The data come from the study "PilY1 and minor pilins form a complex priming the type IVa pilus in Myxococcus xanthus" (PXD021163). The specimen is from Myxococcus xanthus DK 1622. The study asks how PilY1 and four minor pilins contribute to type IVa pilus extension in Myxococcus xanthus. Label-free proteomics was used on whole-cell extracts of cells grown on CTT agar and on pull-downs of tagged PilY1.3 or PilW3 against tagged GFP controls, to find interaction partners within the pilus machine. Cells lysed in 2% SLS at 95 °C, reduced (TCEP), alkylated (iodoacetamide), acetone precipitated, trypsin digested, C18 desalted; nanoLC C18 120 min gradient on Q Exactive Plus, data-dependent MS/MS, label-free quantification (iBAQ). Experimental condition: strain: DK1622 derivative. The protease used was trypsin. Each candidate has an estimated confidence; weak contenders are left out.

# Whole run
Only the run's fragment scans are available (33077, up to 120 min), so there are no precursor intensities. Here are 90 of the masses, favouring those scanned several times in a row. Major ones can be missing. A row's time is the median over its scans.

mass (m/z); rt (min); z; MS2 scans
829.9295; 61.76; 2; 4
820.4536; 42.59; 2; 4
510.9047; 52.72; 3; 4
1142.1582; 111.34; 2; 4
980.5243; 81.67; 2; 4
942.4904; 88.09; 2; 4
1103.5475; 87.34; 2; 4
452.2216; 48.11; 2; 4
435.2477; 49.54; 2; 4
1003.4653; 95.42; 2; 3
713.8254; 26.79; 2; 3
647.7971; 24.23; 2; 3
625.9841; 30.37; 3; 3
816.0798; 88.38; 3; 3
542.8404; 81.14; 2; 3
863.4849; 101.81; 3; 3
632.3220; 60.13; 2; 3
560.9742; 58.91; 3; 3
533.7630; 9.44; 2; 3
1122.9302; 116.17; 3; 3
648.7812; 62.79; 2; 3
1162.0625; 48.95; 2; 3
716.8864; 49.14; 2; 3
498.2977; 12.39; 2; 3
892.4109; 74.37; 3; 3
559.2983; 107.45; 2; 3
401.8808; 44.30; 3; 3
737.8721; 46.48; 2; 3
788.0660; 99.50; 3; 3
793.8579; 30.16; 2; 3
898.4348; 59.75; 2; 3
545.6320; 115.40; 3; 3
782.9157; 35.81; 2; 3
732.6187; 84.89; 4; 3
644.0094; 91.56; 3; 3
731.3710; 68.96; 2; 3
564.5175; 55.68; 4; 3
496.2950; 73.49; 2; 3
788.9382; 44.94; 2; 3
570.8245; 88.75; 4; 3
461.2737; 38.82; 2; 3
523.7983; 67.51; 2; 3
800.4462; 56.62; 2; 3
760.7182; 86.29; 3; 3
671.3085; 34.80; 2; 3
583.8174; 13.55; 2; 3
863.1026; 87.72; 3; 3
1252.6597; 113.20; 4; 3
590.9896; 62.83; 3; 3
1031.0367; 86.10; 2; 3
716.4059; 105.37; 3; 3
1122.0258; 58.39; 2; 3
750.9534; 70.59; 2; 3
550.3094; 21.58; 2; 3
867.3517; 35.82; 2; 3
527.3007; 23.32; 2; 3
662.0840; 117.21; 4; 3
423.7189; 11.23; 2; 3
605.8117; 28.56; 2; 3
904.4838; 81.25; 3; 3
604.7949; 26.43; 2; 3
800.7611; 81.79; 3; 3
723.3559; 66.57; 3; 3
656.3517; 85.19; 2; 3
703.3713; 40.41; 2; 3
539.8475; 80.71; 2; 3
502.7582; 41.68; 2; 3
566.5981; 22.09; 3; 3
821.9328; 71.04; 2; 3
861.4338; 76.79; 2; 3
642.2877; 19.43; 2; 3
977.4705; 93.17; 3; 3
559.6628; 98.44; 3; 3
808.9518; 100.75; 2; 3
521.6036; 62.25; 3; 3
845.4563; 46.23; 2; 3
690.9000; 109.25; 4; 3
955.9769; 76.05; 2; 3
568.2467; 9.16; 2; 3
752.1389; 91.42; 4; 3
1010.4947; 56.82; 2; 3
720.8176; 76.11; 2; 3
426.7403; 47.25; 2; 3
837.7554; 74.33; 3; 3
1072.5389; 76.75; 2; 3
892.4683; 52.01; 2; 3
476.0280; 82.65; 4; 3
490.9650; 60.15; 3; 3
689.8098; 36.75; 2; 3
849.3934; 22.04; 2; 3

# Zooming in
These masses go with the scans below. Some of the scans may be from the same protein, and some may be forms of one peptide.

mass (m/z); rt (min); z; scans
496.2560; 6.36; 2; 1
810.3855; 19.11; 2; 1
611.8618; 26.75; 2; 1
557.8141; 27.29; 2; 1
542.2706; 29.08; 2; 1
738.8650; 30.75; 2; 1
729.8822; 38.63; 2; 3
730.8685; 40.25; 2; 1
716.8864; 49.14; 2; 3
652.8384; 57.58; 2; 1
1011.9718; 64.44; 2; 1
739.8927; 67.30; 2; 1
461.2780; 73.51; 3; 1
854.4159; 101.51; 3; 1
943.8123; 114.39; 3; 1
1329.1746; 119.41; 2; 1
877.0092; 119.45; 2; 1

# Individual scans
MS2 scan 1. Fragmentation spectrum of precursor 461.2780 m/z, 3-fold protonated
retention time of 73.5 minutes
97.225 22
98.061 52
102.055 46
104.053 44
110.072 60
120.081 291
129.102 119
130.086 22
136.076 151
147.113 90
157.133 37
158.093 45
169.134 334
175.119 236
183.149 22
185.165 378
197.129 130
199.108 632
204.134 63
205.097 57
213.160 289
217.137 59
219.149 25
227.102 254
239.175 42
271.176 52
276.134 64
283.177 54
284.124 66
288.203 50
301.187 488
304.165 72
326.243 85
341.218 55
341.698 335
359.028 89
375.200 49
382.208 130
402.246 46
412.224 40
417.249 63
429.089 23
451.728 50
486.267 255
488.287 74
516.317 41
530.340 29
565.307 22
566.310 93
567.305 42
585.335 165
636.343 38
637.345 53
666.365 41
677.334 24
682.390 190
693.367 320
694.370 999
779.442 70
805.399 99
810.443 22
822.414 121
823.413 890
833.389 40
Best candidate: IVIVFGAPVGQPGK
Match confidence: secure, 99%
Explained peaks:
m/z 120.08: immonium F
m/z 129.10: y1-H2O
m/z 130.09: y1-NH3
m/z 147.11: y1
m/z 185.17: a2
m/z 204.13: y2
m/z 213.16: b2
m/z 276.13: internal-FGA
m/z 283.18: y3-H2O
m/z 301.19: y3
m/z 304.17: internal-VFG
m/z 326.24: b3
m/z 341.70: y7^2+
m/z 375.20: internal-VFGA
m/z 382.21: internal-PVGQ
m/z 417.25: internal-IVFG
m/z 486.27: y5
m/z 585.34: y6
m/z 682.39: y7
m/z 810.44: y9

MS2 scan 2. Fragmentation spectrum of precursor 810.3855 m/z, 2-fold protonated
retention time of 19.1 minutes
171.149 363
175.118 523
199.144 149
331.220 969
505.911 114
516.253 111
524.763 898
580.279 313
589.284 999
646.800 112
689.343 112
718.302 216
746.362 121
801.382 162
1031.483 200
Best candidate: none found

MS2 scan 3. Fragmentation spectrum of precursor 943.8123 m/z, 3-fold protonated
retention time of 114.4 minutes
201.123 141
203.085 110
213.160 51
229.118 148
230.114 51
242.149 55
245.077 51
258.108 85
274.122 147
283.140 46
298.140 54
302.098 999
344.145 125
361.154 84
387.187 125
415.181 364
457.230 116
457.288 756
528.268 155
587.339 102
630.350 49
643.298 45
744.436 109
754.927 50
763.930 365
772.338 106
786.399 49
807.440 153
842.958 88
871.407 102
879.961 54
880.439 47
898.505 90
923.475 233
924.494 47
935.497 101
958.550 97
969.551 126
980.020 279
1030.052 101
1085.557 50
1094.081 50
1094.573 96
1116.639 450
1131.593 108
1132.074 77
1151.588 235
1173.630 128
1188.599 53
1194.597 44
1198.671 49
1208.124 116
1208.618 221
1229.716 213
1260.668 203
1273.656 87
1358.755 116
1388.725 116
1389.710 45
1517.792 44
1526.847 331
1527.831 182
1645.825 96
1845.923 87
Best candidate: DADLLDEVISLEQQSGFAAEQIPGKR
Match confidence: secure, 99%
Explained peaks:
m/z 201.12: internal-IS
m/z 213.16: internal-VI
m/z 229.12: internal-DL
m/z 230.11: internal-EQ-CO
m/z 242.15: internal-QI
m/z 245.08: internal-DE
m/z 258.11: internal-EQ
m/z 302.10: b3
m/z 344.15: internal-DEV
m/z 387.19: a4
m/z 415.18: b4
m/z 457.23: internal-DLLD
m/z 457.29: y4
m/z 528.27: b5
m/z 643.30: b6
m/z 772.34: b7
m/z 871.41: b8
m/z 879.96: y16^2+
m/z 898.51: y8
m/z 923.48: y17^2+
m/z 969.55: y9
m/z 980.02: y18^2+
m/z 1085.56: y20-NH3^2+
m/z 1094.08: y20^2+
m/z 1094.57: y20^2+ 13C
m/z 1151.59: y21^2+
m/z 1173.63: y11
m/z 1208.12: y22^2+
m/z 1208.62: y22^2+ 13C
m/z 1260.67: y12
m/z 1388.73: y13
m/z 1645.83: y15
m/z 1845.92: y17

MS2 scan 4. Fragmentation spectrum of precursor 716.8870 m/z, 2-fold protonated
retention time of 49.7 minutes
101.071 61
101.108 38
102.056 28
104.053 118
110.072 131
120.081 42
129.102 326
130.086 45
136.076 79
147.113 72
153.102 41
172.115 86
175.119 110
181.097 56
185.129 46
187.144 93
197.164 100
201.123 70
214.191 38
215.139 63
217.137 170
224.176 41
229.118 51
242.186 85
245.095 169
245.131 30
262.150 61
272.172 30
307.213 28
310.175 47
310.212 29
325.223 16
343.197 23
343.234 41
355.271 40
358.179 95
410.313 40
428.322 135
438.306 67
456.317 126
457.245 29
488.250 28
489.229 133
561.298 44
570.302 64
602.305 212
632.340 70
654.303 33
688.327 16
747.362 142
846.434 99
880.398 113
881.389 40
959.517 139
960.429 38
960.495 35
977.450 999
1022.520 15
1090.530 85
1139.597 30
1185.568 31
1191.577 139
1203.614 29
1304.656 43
Best candidate: KLTIPPEMGYGAR
Match confidence: secure, 99%
Explained peaks:
m/z 101.11: a1
m/z 102.06: immonium E
m/z 104.05: immonium M
m/z 136.08: immonium Y
m/z 175.12: y1
m/z 187.14: internal-LT-CO
m/z 214.19: a2
m/z 215.14: internal-LT
m/z 224.18: b2-H2O
m/z 242.19: b2
m/z 325.22: b3-H2O
m/z 343.23: b3
m/z 428.32: a4
m/z 438.31: b4-H2O
m/z 456.32: b4
m/z 489.23: y9^2+
m/z 654.30: y6
m/z 880.40: y8
m/z 960.43: y9-NH3
m/z 977.45: y9
m/z 1090.53: y10
m/z 1191.58: y11
m/z 1304.66: y12

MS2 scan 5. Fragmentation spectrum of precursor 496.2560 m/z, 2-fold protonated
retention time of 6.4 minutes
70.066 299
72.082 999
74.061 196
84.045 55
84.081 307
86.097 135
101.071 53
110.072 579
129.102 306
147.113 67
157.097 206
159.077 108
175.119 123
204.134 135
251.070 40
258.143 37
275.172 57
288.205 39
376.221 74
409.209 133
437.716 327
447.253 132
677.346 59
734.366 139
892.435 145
Best candidate: VGTGTEATAGK
Match confidence: secure, 99%
Explained peaks:
m/z 72.08: immonium V
m/z 74.06: immonium T
m/z 84.05: immonium E-H2O
m/z 84.08: immonium K-NH3
m/z 129.10: a2
m/z 147.11: y1
m/z 157.10: b2
m/z 159.08: internal-GT
m/z 204.13: y2
m/z 258.14: b3
m/z 275.17: y3
m/z 376.22: y4
m/z 409.21: y9-H2O^2+
m/z 437.72: y10-H2O^2+
m/z 447.25: y5
m/z 677.35: y7
m/z 734.37: y8
m/z 892.44: y10

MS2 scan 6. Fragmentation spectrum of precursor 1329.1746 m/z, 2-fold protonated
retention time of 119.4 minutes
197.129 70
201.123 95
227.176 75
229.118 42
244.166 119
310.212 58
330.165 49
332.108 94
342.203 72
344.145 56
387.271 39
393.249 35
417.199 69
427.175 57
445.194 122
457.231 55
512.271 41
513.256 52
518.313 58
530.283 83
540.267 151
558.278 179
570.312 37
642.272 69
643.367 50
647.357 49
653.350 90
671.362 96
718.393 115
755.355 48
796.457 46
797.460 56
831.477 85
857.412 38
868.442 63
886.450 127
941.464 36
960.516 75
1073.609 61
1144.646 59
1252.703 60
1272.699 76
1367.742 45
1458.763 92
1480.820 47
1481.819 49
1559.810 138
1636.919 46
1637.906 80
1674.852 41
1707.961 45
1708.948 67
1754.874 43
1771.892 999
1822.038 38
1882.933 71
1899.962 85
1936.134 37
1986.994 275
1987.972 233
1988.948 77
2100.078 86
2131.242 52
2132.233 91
Best candidate: TDDLLLSQPDTGEQALEIAEMLVR
Match confidence: secure, 99%
Explained peaks:
m/z 201.12: internal-LS
m/z 227.18: internal-LL
m/z 229.12: internal-DL
m/z 332.11: b3
m/z 342.20: internal-DLL
m/z 344.15: internal-DDL
m/z 387.27: y3
m/z 417.20: a4
m/z 445.19: b4
m/z 457.23: internal-DDLL
m/z 518.31: y4
m/z 530.28: a5
m/z 540.27: b5-H2O
m/z 558.28: b5
m/z 643.37: a6
m/z 647.36: y5
m/z 653.35: b6-H2O
m/z 671.36: b6
m/z 718.39: y6
m/z 831.48: y7
m/z 868.44: b8-H2O
m/z 886.45: b8
m/z 941.46: y17-H2O^2+
m/z 960.52: y8
m/z 1073.61: y9
m/z 1144.65: y10
m/z 1272.70: y11
m/z 1458.76: y13
m/z 1559.81: y14
m/z 1674.85: y15
m/z 1754.87: y16-NH3
m/z 1771.89: y16
m/z 1882.93: y17-NH3
m/z 1899.96: y17
m/z 1986.99: y18
m/z 2100.08: y19

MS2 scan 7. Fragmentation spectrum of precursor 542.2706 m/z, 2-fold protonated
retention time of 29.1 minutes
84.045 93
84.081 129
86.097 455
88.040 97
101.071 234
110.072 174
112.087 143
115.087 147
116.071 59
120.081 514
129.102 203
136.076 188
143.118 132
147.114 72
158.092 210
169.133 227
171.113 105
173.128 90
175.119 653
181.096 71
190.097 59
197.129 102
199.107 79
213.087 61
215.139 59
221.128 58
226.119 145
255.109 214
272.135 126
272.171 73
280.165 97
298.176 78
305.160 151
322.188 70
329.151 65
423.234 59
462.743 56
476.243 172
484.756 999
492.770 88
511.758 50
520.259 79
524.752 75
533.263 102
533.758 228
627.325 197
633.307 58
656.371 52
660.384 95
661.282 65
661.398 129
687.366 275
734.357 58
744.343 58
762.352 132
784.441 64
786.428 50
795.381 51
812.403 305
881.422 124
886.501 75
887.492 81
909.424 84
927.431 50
Best candidate: DRGQGFTFR
Match confidence: secure, 99%
Explained peaks:
m/z 84.05: immonium Q-NH3
m/z 88.04: a1
m/z 101.07: immonium Q
m/z 112.09: immonium R-NH3
m/z 120.08: immonium F
m/z 158.09: y1-NH3
m/z 175.12: y1
m/z 255.11: b2-NH3
m/z 272.14: b2
m/z 305.16: y2-NH3
m/z 322.19: y2
m/z 423.23: y3
m/z 476.24: y8-NH3^2+
m/z 484.76: y8^2+
m/z 533.26: p-H2O^2+
m/z 533.76: p-NH3^2+
m/z 627.33: y5
m/z 734.36: a7
m/z 744.34: b7-H2O
m/z 762.35: b7
m/z 795.38: y7-NH3
m/z 812.40: y7
m/z 881.42: a8
m/z 909.42: b8

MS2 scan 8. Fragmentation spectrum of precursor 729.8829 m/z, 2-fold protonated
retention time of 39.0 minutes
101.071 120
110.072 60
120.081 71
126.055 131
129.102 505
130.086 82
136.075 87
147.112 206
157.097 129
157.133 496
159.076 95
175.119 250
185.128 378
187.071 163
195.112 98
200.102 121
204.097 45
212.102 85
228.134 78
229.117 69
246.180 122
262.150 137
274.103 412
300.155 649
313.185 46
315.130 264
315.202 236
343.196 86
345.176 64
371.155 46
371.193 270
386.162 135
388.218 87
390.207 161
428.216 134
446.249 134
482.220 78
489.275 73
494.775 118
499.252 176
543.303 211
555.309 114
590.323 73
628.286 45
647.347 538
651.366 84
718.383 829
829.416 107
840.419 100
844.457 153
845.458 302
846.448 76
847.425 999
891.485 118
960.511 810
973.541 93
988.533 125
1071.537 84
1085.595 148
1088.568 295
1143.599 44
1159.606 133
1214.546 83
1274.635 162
Best candidate: ALDAQLEAGTVQSR
Match confidence: probable, 90%
Explained peaks:
m/z 101.07: immonium Q
m/z 157.13: a2
m/z 159.08: internal-GT
m/z 175.12: y1
m/z 185.13: b2
m/z 187.07: internal-DA
m/z 200.10: internal-AQ
m/z 228.13: internal-VQ
m/z 229.12: internal-LD
m/z 262.15: y2
m/z 300.16: b3
m/z 313.19: internal-AQL
m/z 315.13: internal-DAQ
m/z 343.20: a4
m/z 371.19: b4
m/z 390.21: y3
m/z 428.22: internal-LDAQ
m/z 482.22: b5-NH3
m/z 489.28: y4
m/z 499.25: b5
m/z 590.32: y5
m/z 647.35: y6
m/z 718.38: y7
m/z 829.42: y8-H2O
m/z 847.43: y8
m/z 960.51: y9
m/z 1071.54: y10-NH3
m/z 1088.57: y10
m/z 1159.61: y11
m/z 1274.64: y12

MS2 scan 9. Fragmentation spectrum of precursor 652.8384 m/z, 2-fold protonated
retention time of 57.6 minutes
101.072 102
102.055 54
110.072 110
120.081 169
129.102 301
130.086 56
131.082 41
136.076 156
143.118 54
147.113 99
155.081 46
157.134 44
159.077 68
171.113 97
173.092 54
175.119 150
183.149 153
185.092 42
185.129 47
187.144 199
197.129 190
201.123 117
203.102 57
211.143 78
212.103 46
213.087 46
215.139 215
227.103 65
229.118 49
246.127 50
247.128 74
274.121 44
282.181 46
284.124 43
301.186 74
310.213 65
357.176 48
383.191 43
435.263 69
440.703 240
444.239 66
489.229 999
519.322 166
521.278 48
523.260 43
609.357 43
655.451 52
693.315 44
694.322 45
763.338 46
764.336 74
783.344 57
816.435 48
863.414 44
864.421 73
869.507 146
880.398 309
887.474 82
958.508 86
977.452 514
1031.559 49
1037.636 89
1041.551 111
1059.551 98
Relative to scan 4, this peptide measures about 128.10 Da lighter. The peaks in common include scan 4's y1, y8, y9 and y9^2+. Shifted by that mass: scan 4's b3 to 215.14 (b2 here).
Best candidate: LTIPPEMGYGAR
Match confidence: secure, 99%
Explained peaks:
m/z 102.06: immonium E
m/z 136.08: immonium Y
m/z 175.12: y1
m/z 183.15: internal-IP-CO
m/z 187.14: a2
m/z 197.13: b2-H2O
m/z 211.14: internal-IP
m/z 215.14: b2
m/z 227.10: internal-PE
m/z 310.21: b3-H2O
m/z 440.70: y8^2+
m/z 489.23: y9^2+
m/z 523.26: y5
m/z 783.34: y7
m/z 880.40: y8
m/z 977.45: y9

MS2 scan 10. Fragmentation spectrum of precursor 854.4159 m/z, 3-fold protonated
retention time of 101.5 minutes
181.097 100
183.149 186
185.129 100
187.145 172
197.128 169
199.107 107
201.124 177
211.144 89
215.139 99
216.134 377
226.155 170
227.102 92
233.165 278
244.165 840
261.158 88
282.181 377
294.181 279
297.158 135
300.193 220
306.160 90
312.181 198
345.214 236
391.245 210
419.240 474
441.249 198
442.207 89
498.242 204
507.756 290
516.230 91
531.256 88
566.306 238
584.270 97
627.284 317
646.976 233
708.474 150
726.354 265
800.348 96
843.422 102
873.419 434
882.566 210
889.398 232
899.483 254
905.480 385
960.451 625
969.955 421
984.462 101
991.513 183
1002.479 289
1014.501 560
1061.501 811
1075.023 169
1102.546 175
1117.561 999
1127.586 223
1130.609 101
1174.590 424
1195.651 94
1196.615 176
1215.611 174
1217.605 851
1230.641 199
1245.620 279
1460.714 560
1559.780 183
Best candidate: EPLFDDTAIVGGTALTSFVEGEHR
Match confidence: probable, 90%
Explained peaks:
m/z 199.11: a2
m/z 227.10: b2
m/z 312.18: y2
m/z 498.24: y4
m/z 531.26: y9^2+
m/z 584.27: b5-H2O
m/z 627.28: y5
m/z 726.35: y6
m/z 800.35: b7-H2O
m/z 873.42: y7
m/z 889.40: b8
m/z 960.45: y8
m/z 984.46: b9-H2O
m/z 1002.48: b9
m/z 1061.50: y9
m/z 1102.55: y21-H2O^2+
m/z 1174.59: y10
m/z 1245.62: y11
m/z 1460.71: y14
m/z 1559.78: y15

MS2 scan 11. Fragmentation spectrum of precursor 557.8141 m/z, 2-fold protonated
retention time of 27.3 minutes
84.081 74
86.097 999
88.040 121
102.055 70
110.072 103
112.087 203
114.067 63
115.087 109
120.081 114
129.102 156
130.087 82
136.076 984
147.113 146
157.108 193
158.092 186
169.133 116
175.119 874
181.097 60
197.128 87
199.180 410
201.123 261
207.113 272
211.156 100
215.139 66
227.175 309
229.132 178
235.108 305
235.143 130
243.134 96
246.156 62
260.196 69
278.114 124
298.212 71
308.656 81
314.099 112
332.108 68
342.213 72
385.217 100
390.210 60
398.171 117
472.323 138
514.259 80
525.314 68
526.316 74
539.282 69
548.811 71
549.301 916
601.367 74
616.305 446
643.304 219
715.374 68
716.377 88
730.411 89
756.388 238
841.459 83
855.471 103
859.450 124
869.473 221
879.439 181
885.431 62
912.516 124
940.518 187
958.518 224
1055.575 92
Best candidate: RVEEELLAR
Match confidence: secure, 99%
Explained peaks:
m/z 86.10: immonium L/I
m/z 102.06: immonium E
m/z 112.09: immonium R-NH3
m/z 157.11: y1-H2O
m/z 158.09: y1-NH3
m/z 175.12: y1
m/z 199.18: internal-LL-CO
m/z 215.14: internal-EL-CO
m/z 227.18: internal-LL
m/z 229.13: y2-NH3
m/z 243.13: internal-EL
m/z 246.16: y2
m/z 298.21: internal-LLA
m/z 342.21: y3-NH3
m/z 385.22: b3
m/z 472.32: y4
m/z 514.26: b4
m/z 548.81: p-H2O^2+
m/z 549.30: p-NH3^2+
m/z 601.37: y5
m/z 643.30: b5
m/z 730.41: y6
m/z 756.39: b6
m/z 859.45: y7
m/z 869.47: b7
m/z 912.52: a8
m/z 940.52: b8
m/z 958.52: y8

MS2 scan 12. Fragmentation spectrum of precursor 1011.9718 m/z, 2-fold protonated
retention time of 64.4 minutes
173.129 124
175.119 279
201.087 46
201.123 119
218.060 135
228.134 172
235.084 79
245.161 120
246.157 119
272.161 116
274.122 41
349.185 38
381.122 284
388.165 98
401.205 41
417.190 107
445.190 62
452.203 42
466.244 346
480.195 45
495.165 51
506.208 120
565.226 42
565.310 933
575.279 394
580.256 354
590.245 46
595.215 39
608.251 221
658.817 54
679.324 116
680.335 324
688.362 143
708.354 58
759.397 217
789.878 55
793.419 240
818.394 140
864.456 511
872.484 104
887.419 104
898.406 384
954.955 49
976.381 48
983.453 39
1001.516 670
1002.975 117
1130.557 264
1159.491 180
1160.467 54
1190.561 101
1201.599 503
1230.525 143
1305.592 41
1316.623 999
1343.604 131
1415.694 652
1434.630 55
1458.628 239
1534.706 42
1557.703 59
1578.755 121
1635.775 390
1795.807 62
Best candidate: GGIC[+57.0215]GYVDAEHALDVGYAR
Match confidence: secure, 99%
Explained peaks:
m/z 175.12: y1
m/z 201.09: internal-AE
m/z 218.06: internal-C[+57.0215]G
m/z 228.13: b3
m/z 246.16: y2
m/z 274.12: internal-IC[+57.0215]
m/z 381.12: internal-C[+57.0215]GY
m/z 388.17: b4
m/z 417.19: a5
m/z 445.19: b5
m/z 466.24: y4
m/z 480.20: internal-C[+57.0215]GYV
m/z 565.31: y5
m/z 580.26: a6
m/z 590.25: b6-H2O
m/z 608.25: b6
m/z 658.82: y12^2+
m/z 680.34: y6
m/z 708.35: y13^2+
m/z 789.88: y14^2+
m/z 793.42: y7
m/z 818.39: y15^2+
m/z 864.46: y8
m/z 898.41: y16^2+
m/z 954.96: y17^2+
m/z 983.45: y18^2+
m/z 1001.52: y9
m/z 1002.98: p-H2O^2+
m/z 1130.56: y10
m/z 1159.49: b11
m/z 1201.60: y11
m/z 1230.53: b12
m/z 1316.62: y12
m/z 1343.60: b13
m/z 1415.69: y13
m/z 1458.63: b14
m/z 1557.70: b15
m/z 1578.76: y14
m/z 1635.78: y15
m/z 1795.81: y16

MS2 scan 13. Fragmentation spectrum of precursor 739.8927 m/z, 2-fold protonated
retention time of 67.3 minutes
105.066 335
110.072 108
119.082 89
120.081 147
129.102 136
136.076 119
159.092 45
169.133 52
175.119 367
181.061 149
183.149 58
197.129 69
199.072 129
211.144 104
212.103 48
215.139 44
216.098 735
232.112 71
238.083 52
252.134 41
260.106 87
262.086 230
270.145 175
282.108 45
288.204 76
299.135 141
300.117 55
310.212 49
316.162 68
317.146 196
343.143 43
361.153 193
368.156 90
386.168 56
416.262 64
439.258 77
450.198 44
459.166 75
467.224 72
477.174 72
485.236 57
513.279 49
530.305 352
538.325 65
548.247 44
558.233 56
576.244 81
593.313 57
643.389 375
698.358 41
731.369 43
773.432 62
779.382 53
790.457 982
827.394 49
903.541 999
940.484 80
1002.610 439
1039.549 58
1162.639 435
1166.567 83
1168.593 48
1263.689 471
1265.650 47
Best candidate: SQTC[+57.0215]VIFINQIR
Match confidence: secure, 99%
Explained peaks:
m/z 120.08: immonium F
m/z 175.12: y1
m/z 199.07: b2-NH3
m/z 216.10: b2
m/z 232.11: internal-C[+57.0215]V-CO
m/z 260.11: internal-C[+57.0215]V
m/z 262.09: internal-TC[+57.0215]
m/z 288.20: y2
m/z 299.14: b3-H2O
m/z 300.12: b3-NH3
m/z 317.15: b3
m/z 343.14: internal-TC[+57.0215]V-H2O
m/z 361.15: internal-TC[+57.0215]V
m/z 416.26: y3
m/z 459.17: b4-H2O
m/z 477.17: b4
m/z 513.28: y4-NH3
m/z 530.31: y4
m/z 548.25: a5
m/z 558.23: b5-H2O
m/z 576.24: b5
m/z 643.39: y5
m/z 773.43: y6-NH3
m/z 790.46: y6
m/z 903.54: y7
m/z 1002.61: y8
m/z 1162.64: y9
m/z 1263.69: y10

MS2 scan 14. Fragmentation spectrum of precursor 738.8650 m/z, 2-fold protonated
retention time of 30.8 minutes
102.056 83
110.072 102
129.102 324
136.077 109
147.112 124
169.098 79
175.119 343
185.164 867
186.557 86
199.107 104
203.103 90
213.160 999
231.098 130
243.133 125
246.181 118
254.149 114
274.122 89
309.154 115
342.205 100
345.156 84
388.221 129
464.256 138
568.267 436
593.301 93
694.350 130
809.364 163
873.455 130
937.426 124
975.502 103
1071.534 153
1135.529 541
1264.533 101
Best candidate: VLEPTQDTEAM[+15.9949]VK
Match confidence: secure, 99%
Explained peaks:
m/z 102.06: immonium E
m/z 129.10: y1-H2O
m/z 147.11: y1
m/z 185.16: a2
m/z 199.11: internal-PT
m/z 203.10: internal-TE-CO
m/z 213.16: b2
m/z 231.10: internal-TE
m/z 243.13: internal-LE
m/z 246.18: y2
m/z 342.21: b3
m/z 464.26: y4
m/z 568.27: y10^2+
m/z 593.30: y5
m/z 694.35: y6
m/z 809.36: y7
m/z 937.43: y8
m/z 1071.53: y10-CH4SO
m/z 1135.53: y10

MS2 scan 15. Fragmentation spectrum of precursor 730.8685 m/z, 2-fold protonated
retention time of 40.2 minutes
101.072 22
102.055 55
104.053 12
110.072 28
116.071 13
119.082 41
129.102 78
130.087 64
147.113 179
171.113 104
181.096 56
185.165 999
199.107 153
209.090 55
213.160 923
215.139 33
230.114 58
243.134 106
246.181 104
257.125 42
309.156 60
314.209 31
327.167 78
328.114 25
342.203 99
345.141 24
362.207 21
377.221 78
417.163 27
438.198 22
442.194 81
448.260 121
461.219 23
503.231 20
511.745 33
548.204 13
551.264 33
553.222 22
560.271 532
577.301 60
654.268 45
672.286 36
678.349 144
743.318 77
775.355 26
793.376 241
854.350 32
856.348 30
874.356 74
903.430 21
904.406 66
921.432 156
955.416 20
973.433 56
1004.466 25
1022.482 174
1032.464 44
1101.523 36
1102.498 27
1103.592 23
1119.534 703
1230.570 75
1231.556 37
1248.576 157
Relative to scan 14, the neutral mass is about 15.99 Da lighter. Recurring here: that scan's b2, b3, y1 and y2. Shifted by that mass: scan 14's y4 to 448.26, y5 to 577.30, y6 to 678.35, y7 to 793.38, y8 to 921.43.
Best candidate: VLEPTQDTEAMVK
Match confidence: secure, 99%
Explained peaks:
m/z 101.07: immonium Q
m/z 102.06: immonium E
m/z 104.05: immonium M
m/z 129.10: y1-H2O
m/z 130.09: y1-NH3
m/z 147.11: y1
m/z 171.11: internal-PT-CO
m/z 181.10: internal-PT-H2O
m/z 185.17: a2
m/z 199.11: internal-PT
m/z 213.16: b2
m/z 215.14: internal-LE-CO
m/z 230.11: internal-TQ
m/z 243.13: internal-LE
m/z 246.18: y2
m/z 309.16: internal-PTQ-H2O
m/z 314.21: a3
m/z 327.17: internal-PTQ
m/z 342.20: b3
m/z 345.14: internal-TQD
m/z 377.22: y3
m/z 417.16: internal-DTEA
m/z 442.19: internal-PTQD
m/z 448.26: y4
m/z 461.22: y8^2+
m/z 503.23: y9-NH3^2+
m/z 511.75: y9^2+
m/z 551.26: y10-H2O^2+
m/z 560.27: y10^2+
m/z 577.30: y5
m/z 672.29: internal-PTQDTE
m/z 678.35: y6
m/z 793.38: y7
m/z 903.43: y8-H2O
m/z 904.41: y8-NH3
m/z 921.43: y8
m/z 1004.47: y9-H2O
m/z 1022.48: y9
m/z 1101.52: y10-H2O
m/z 1102.50: y10-NH3
m/z 1119.53: y10
m/z 1230.57: y11-H2O
m/z 1231.56: y11-NH3
m/z 1248.58: y11

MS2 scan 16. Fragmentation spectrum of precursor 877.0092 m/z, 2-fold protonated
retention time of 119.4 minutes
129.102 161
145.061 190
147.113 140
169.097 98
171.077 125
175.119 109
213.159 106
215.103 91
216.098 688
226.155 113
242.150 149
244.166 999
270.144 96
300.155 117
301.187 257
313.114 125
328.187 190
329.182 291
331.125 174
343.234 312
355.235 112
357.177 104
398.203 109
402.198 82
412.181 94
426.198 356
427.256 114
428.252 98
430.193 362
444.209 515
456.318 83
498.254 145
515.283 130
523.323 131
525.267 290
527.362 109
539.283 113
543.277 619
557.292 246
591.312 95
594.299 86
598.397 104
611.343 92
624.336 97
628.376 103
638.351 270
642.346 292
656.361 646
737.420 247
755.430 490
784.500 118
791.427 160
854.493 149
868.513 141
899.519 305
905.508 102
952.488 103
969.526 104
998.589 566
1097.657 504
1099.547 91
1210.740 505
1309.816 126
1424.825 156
Best candidate: SGAIDVLVVDSVAALVPK
Match confidence: secure, 99%
Explained peaks:
m/z 129.10: y1-H2O
m/z 145.06: b2
m/z 147.11: y1
m/z 213.16: internal-VL
m/z 215.10: internal-DV
m/z 216.10: b3
m/z 226.16: y2-H2O
m/z 242.15: internal-GAI
m/z 244.17: y2
m/z 300.16: internal-AID
m/z 301.19: a4
m/z 328.19: internal-IDV
m/z 329.18: b4
m/z 343.23: y3
m/z 355.24: internal-VAAL
m/z 357.18: internal-GAID
m/z 426.20: b5-H2O
m/z 427.26: internal-DVLV
m/z 444.21: b5
m/z 456.32: y4
m/z 515.28: a6
m/z 525.27: b6-H2O
m/z 543.28: b6
m/z 598.40: y6
m/z 638.35: b7-H2O
m/z 656.36: b7
m/z 737.42: b8-H2O
m/z 755.43: b8
m/z 784.50: y8
m/z 854.49: b9
m/z 899.52: y9
m/z 969.53: b10
m/z 998.59: y10
m/z 1097.66: y11
m/z 1210.74: y12
m/z 1309.82: y13
m/z 1424.83: y14

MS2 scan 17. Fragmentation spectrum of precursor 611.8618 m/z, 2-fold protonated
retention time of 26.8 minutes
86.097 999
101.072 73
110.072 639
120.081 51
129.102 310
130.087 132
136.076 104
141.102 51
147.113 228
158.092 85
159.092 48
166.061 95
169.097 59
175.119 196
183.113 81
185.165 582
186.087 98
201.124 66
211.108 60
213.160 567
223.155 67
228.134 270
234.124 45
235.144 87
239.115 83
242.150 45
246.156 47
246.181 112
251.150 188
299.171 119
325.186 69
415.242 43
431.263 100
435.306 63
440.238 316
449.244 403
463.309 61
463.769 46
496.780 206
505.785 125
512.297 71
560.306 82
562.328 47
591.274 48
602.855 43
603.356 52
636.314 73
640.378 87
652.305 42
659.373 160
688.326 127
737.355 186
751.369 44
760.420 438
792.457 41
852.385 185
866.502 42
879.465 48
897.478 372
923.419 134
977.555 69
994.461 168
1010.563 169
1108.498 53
Best candidate: VIIHTVEGQVK
Match confidence: secure, 99%
Explained peaks:
m/z 86.10: immonium L/I
m/z 101.07: immonium Q
m/z 110.07: immonium H
m/z 129.10: y1-H2O
m/z 130.09: y1-NH3
m/z 147.11: y1
m/z 158.09: internal-GQ-CO
m/z 183.11: internal-TV-H2O
m/z 185.17: a2
m/z 186.09: internal-GQ
m/z 201.12: internal-TV
m/z 213.16: b2
m/z 223.16: internal-IH-CO
m/z 239.12: internal-HT
m/z 246.18: y2
m/z 251.15: internal-IH
m/z 431.26: y4
m/z 440.24: y8-H2O^2+
m/z 449.24: y8^2+
m/z 496.78: y9-H2O^2+
m/z 505.79: y9^2+
m/z 560.31: y5
m/z 562.33: y10^2+
m/z 602.86: p-H2O^2+
m/z 603.36: p-H2O^2+ 13C
m/z 659.37: y6
m/z 760.42: y7
m/z 792.46: b7
m/z 879.47: y8-H2O
m/z 897.48: y8
m/z 1010.56: y9
Another precursor seems to contribute: INAADTGQFER [z=2] - y1 175.12, b2 228.13, b3 299.17, y5 636.31, y6 737.36, y7 852.39, y8 923.42, y9 994.46, y10 1108.50

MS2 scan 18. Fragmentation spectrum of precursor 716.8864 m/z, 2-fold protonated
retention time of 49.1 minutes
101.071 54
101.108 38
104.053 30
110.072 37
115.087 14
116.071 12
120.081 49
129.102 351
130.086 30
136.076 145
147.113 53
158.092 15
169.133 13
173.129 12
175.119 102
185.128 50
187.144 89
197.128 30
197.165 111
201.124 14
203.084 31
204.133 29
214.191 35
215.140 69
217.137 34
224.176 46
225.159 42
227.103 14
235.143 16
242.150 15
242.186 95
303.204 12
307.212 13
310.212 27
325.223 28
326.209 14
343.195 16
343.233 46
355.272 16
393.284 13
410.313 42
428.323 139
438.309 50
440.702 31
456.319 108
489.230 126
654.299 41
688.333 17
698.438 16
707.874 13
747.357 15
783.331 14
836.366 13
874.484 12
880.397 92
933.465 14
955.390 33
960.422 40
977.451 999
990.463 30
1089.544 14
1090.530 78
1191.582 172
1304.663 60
Same precursor as scan 4. The peaks in common include that scan's y1, y6, y8, y9, y9^2+, y10, y11 and y12.
Best candidate: KLTIPPEMGYGAR
Match confidence: secure, 99%
Explained peaks:
m/z 101.11: a1
m/z 104.05: immonium M
m/z 136.08: immonium Y
m/z 158.09: y1-NH3
m/z 175.12: y1
m/z 187.14: internal-LT-CO
m/z 197.13: internal-LT-H2O
m/z 214.19: a2
m/z 215.14: internal-LT
m/z 224.18: b2-H2O
m/z 225.16: b2-NH3
m/z 227.10: internal-PE
m/z 242.19: b2
m/z 325.22: b3-H2O
m/z 326.21: b3-NH3
m/z 343.23: b3
m/z 428.32: a4
m/z 438.31: b4-H2O
m/z 440.70: y8^2+
m/z 456.32: b4
m/z 489.23: y9^2+
m/z 654.30: y6
m/z 707.87: p-H2O^2+
m/z 880.40: y8
m/z 960.42: y9-NH3
m/z 977.45: y9
m/z 1090.53: y10
m/z 1191.58: y11
m/z 1304.66: y12

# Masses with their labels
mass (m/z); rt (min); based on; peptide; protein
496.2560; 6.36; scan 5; VGTGTEATAGK; Peptidyl-prolyl cis-trans isomerase (Q1CXA7)
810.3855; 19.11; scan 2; no label; -
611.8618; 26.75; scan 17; VIIHTVEGQVK; Uncharacterized protein (Q1D010)
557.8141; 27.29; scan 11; RVEEELLAR; pyk
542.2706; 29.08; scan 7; DRGQGFTFR; Peptidyl-prolyl cis-trans isomerase (Q1CXA7)
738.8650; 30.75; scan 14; VLEPTQDTEAM[+15.9949]VK; pyk
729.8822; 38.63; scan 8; ALDAQLEAGTVQSR; Fumarylacetoacetate hydrolase (Q1CYQ0)
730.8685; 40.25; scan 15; VLEPTQDTEAMVK; pyk
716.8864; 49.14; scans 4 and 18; KLTIPPEMGYGAR; Peptidyl-prolyl cis-trans isomerase (Q1CXA7)
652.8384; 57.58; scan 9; LTIPPEMGYGAR; Peptidyl-prolyl cis-trans isomerase (Q1CXA7)
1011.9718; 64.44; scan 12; GGIC[+57.0215]GYVDAEHALDVGYAR; recA2
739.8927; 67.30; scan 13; SQTC[+57.0215]VIFINQIR; recA2
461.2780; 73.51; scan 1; IVIVFGAPVGQPGK; pyk
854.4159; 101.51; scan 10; EPLFDDTAIVGGTALTSFVEGEHR; Uncharacterized protein (Q1D010)
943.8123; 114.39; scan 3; DADLLDEVISLEQQSGFAAEQIPGKR; Uncharacterized protein (Q1D010)
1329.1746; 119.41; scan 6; TDDLLLSQPDTGEQALEIAEMLVR; recA2
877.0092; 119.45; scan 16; SGAIDVLVVDSVAALVPK; recA2

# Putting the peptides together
- Scans 1, 11, 14 and 15: 3 peptides of Pyruvate kinase (pyk, Q1CYU9). These scans cover residues 423-444 and 453-466 of its 477 residues.
- Scans 3, 10 and 17: 3 peptides of Uncharacterized protein (MXAN_5876, Q1D010). These scans cover residues 2000-2034 and 2040-2065 of its 2138 residues.
- Scans 4, 5, 7, 9 and 18: 4 peptides of Peptidyl-prolyl cis-trans isomerase (MXAN_6849, Q1CXA7). These scans cover residues 10-20, 41-49 and 73-85 of its 107 residues.
- Scans 6, 12, 13 and 16: 4 peptides of Protein RecA 2 (recA2, P48292). These scans cover residues 90-108, 114-155 and 188-199 of its 358 residues.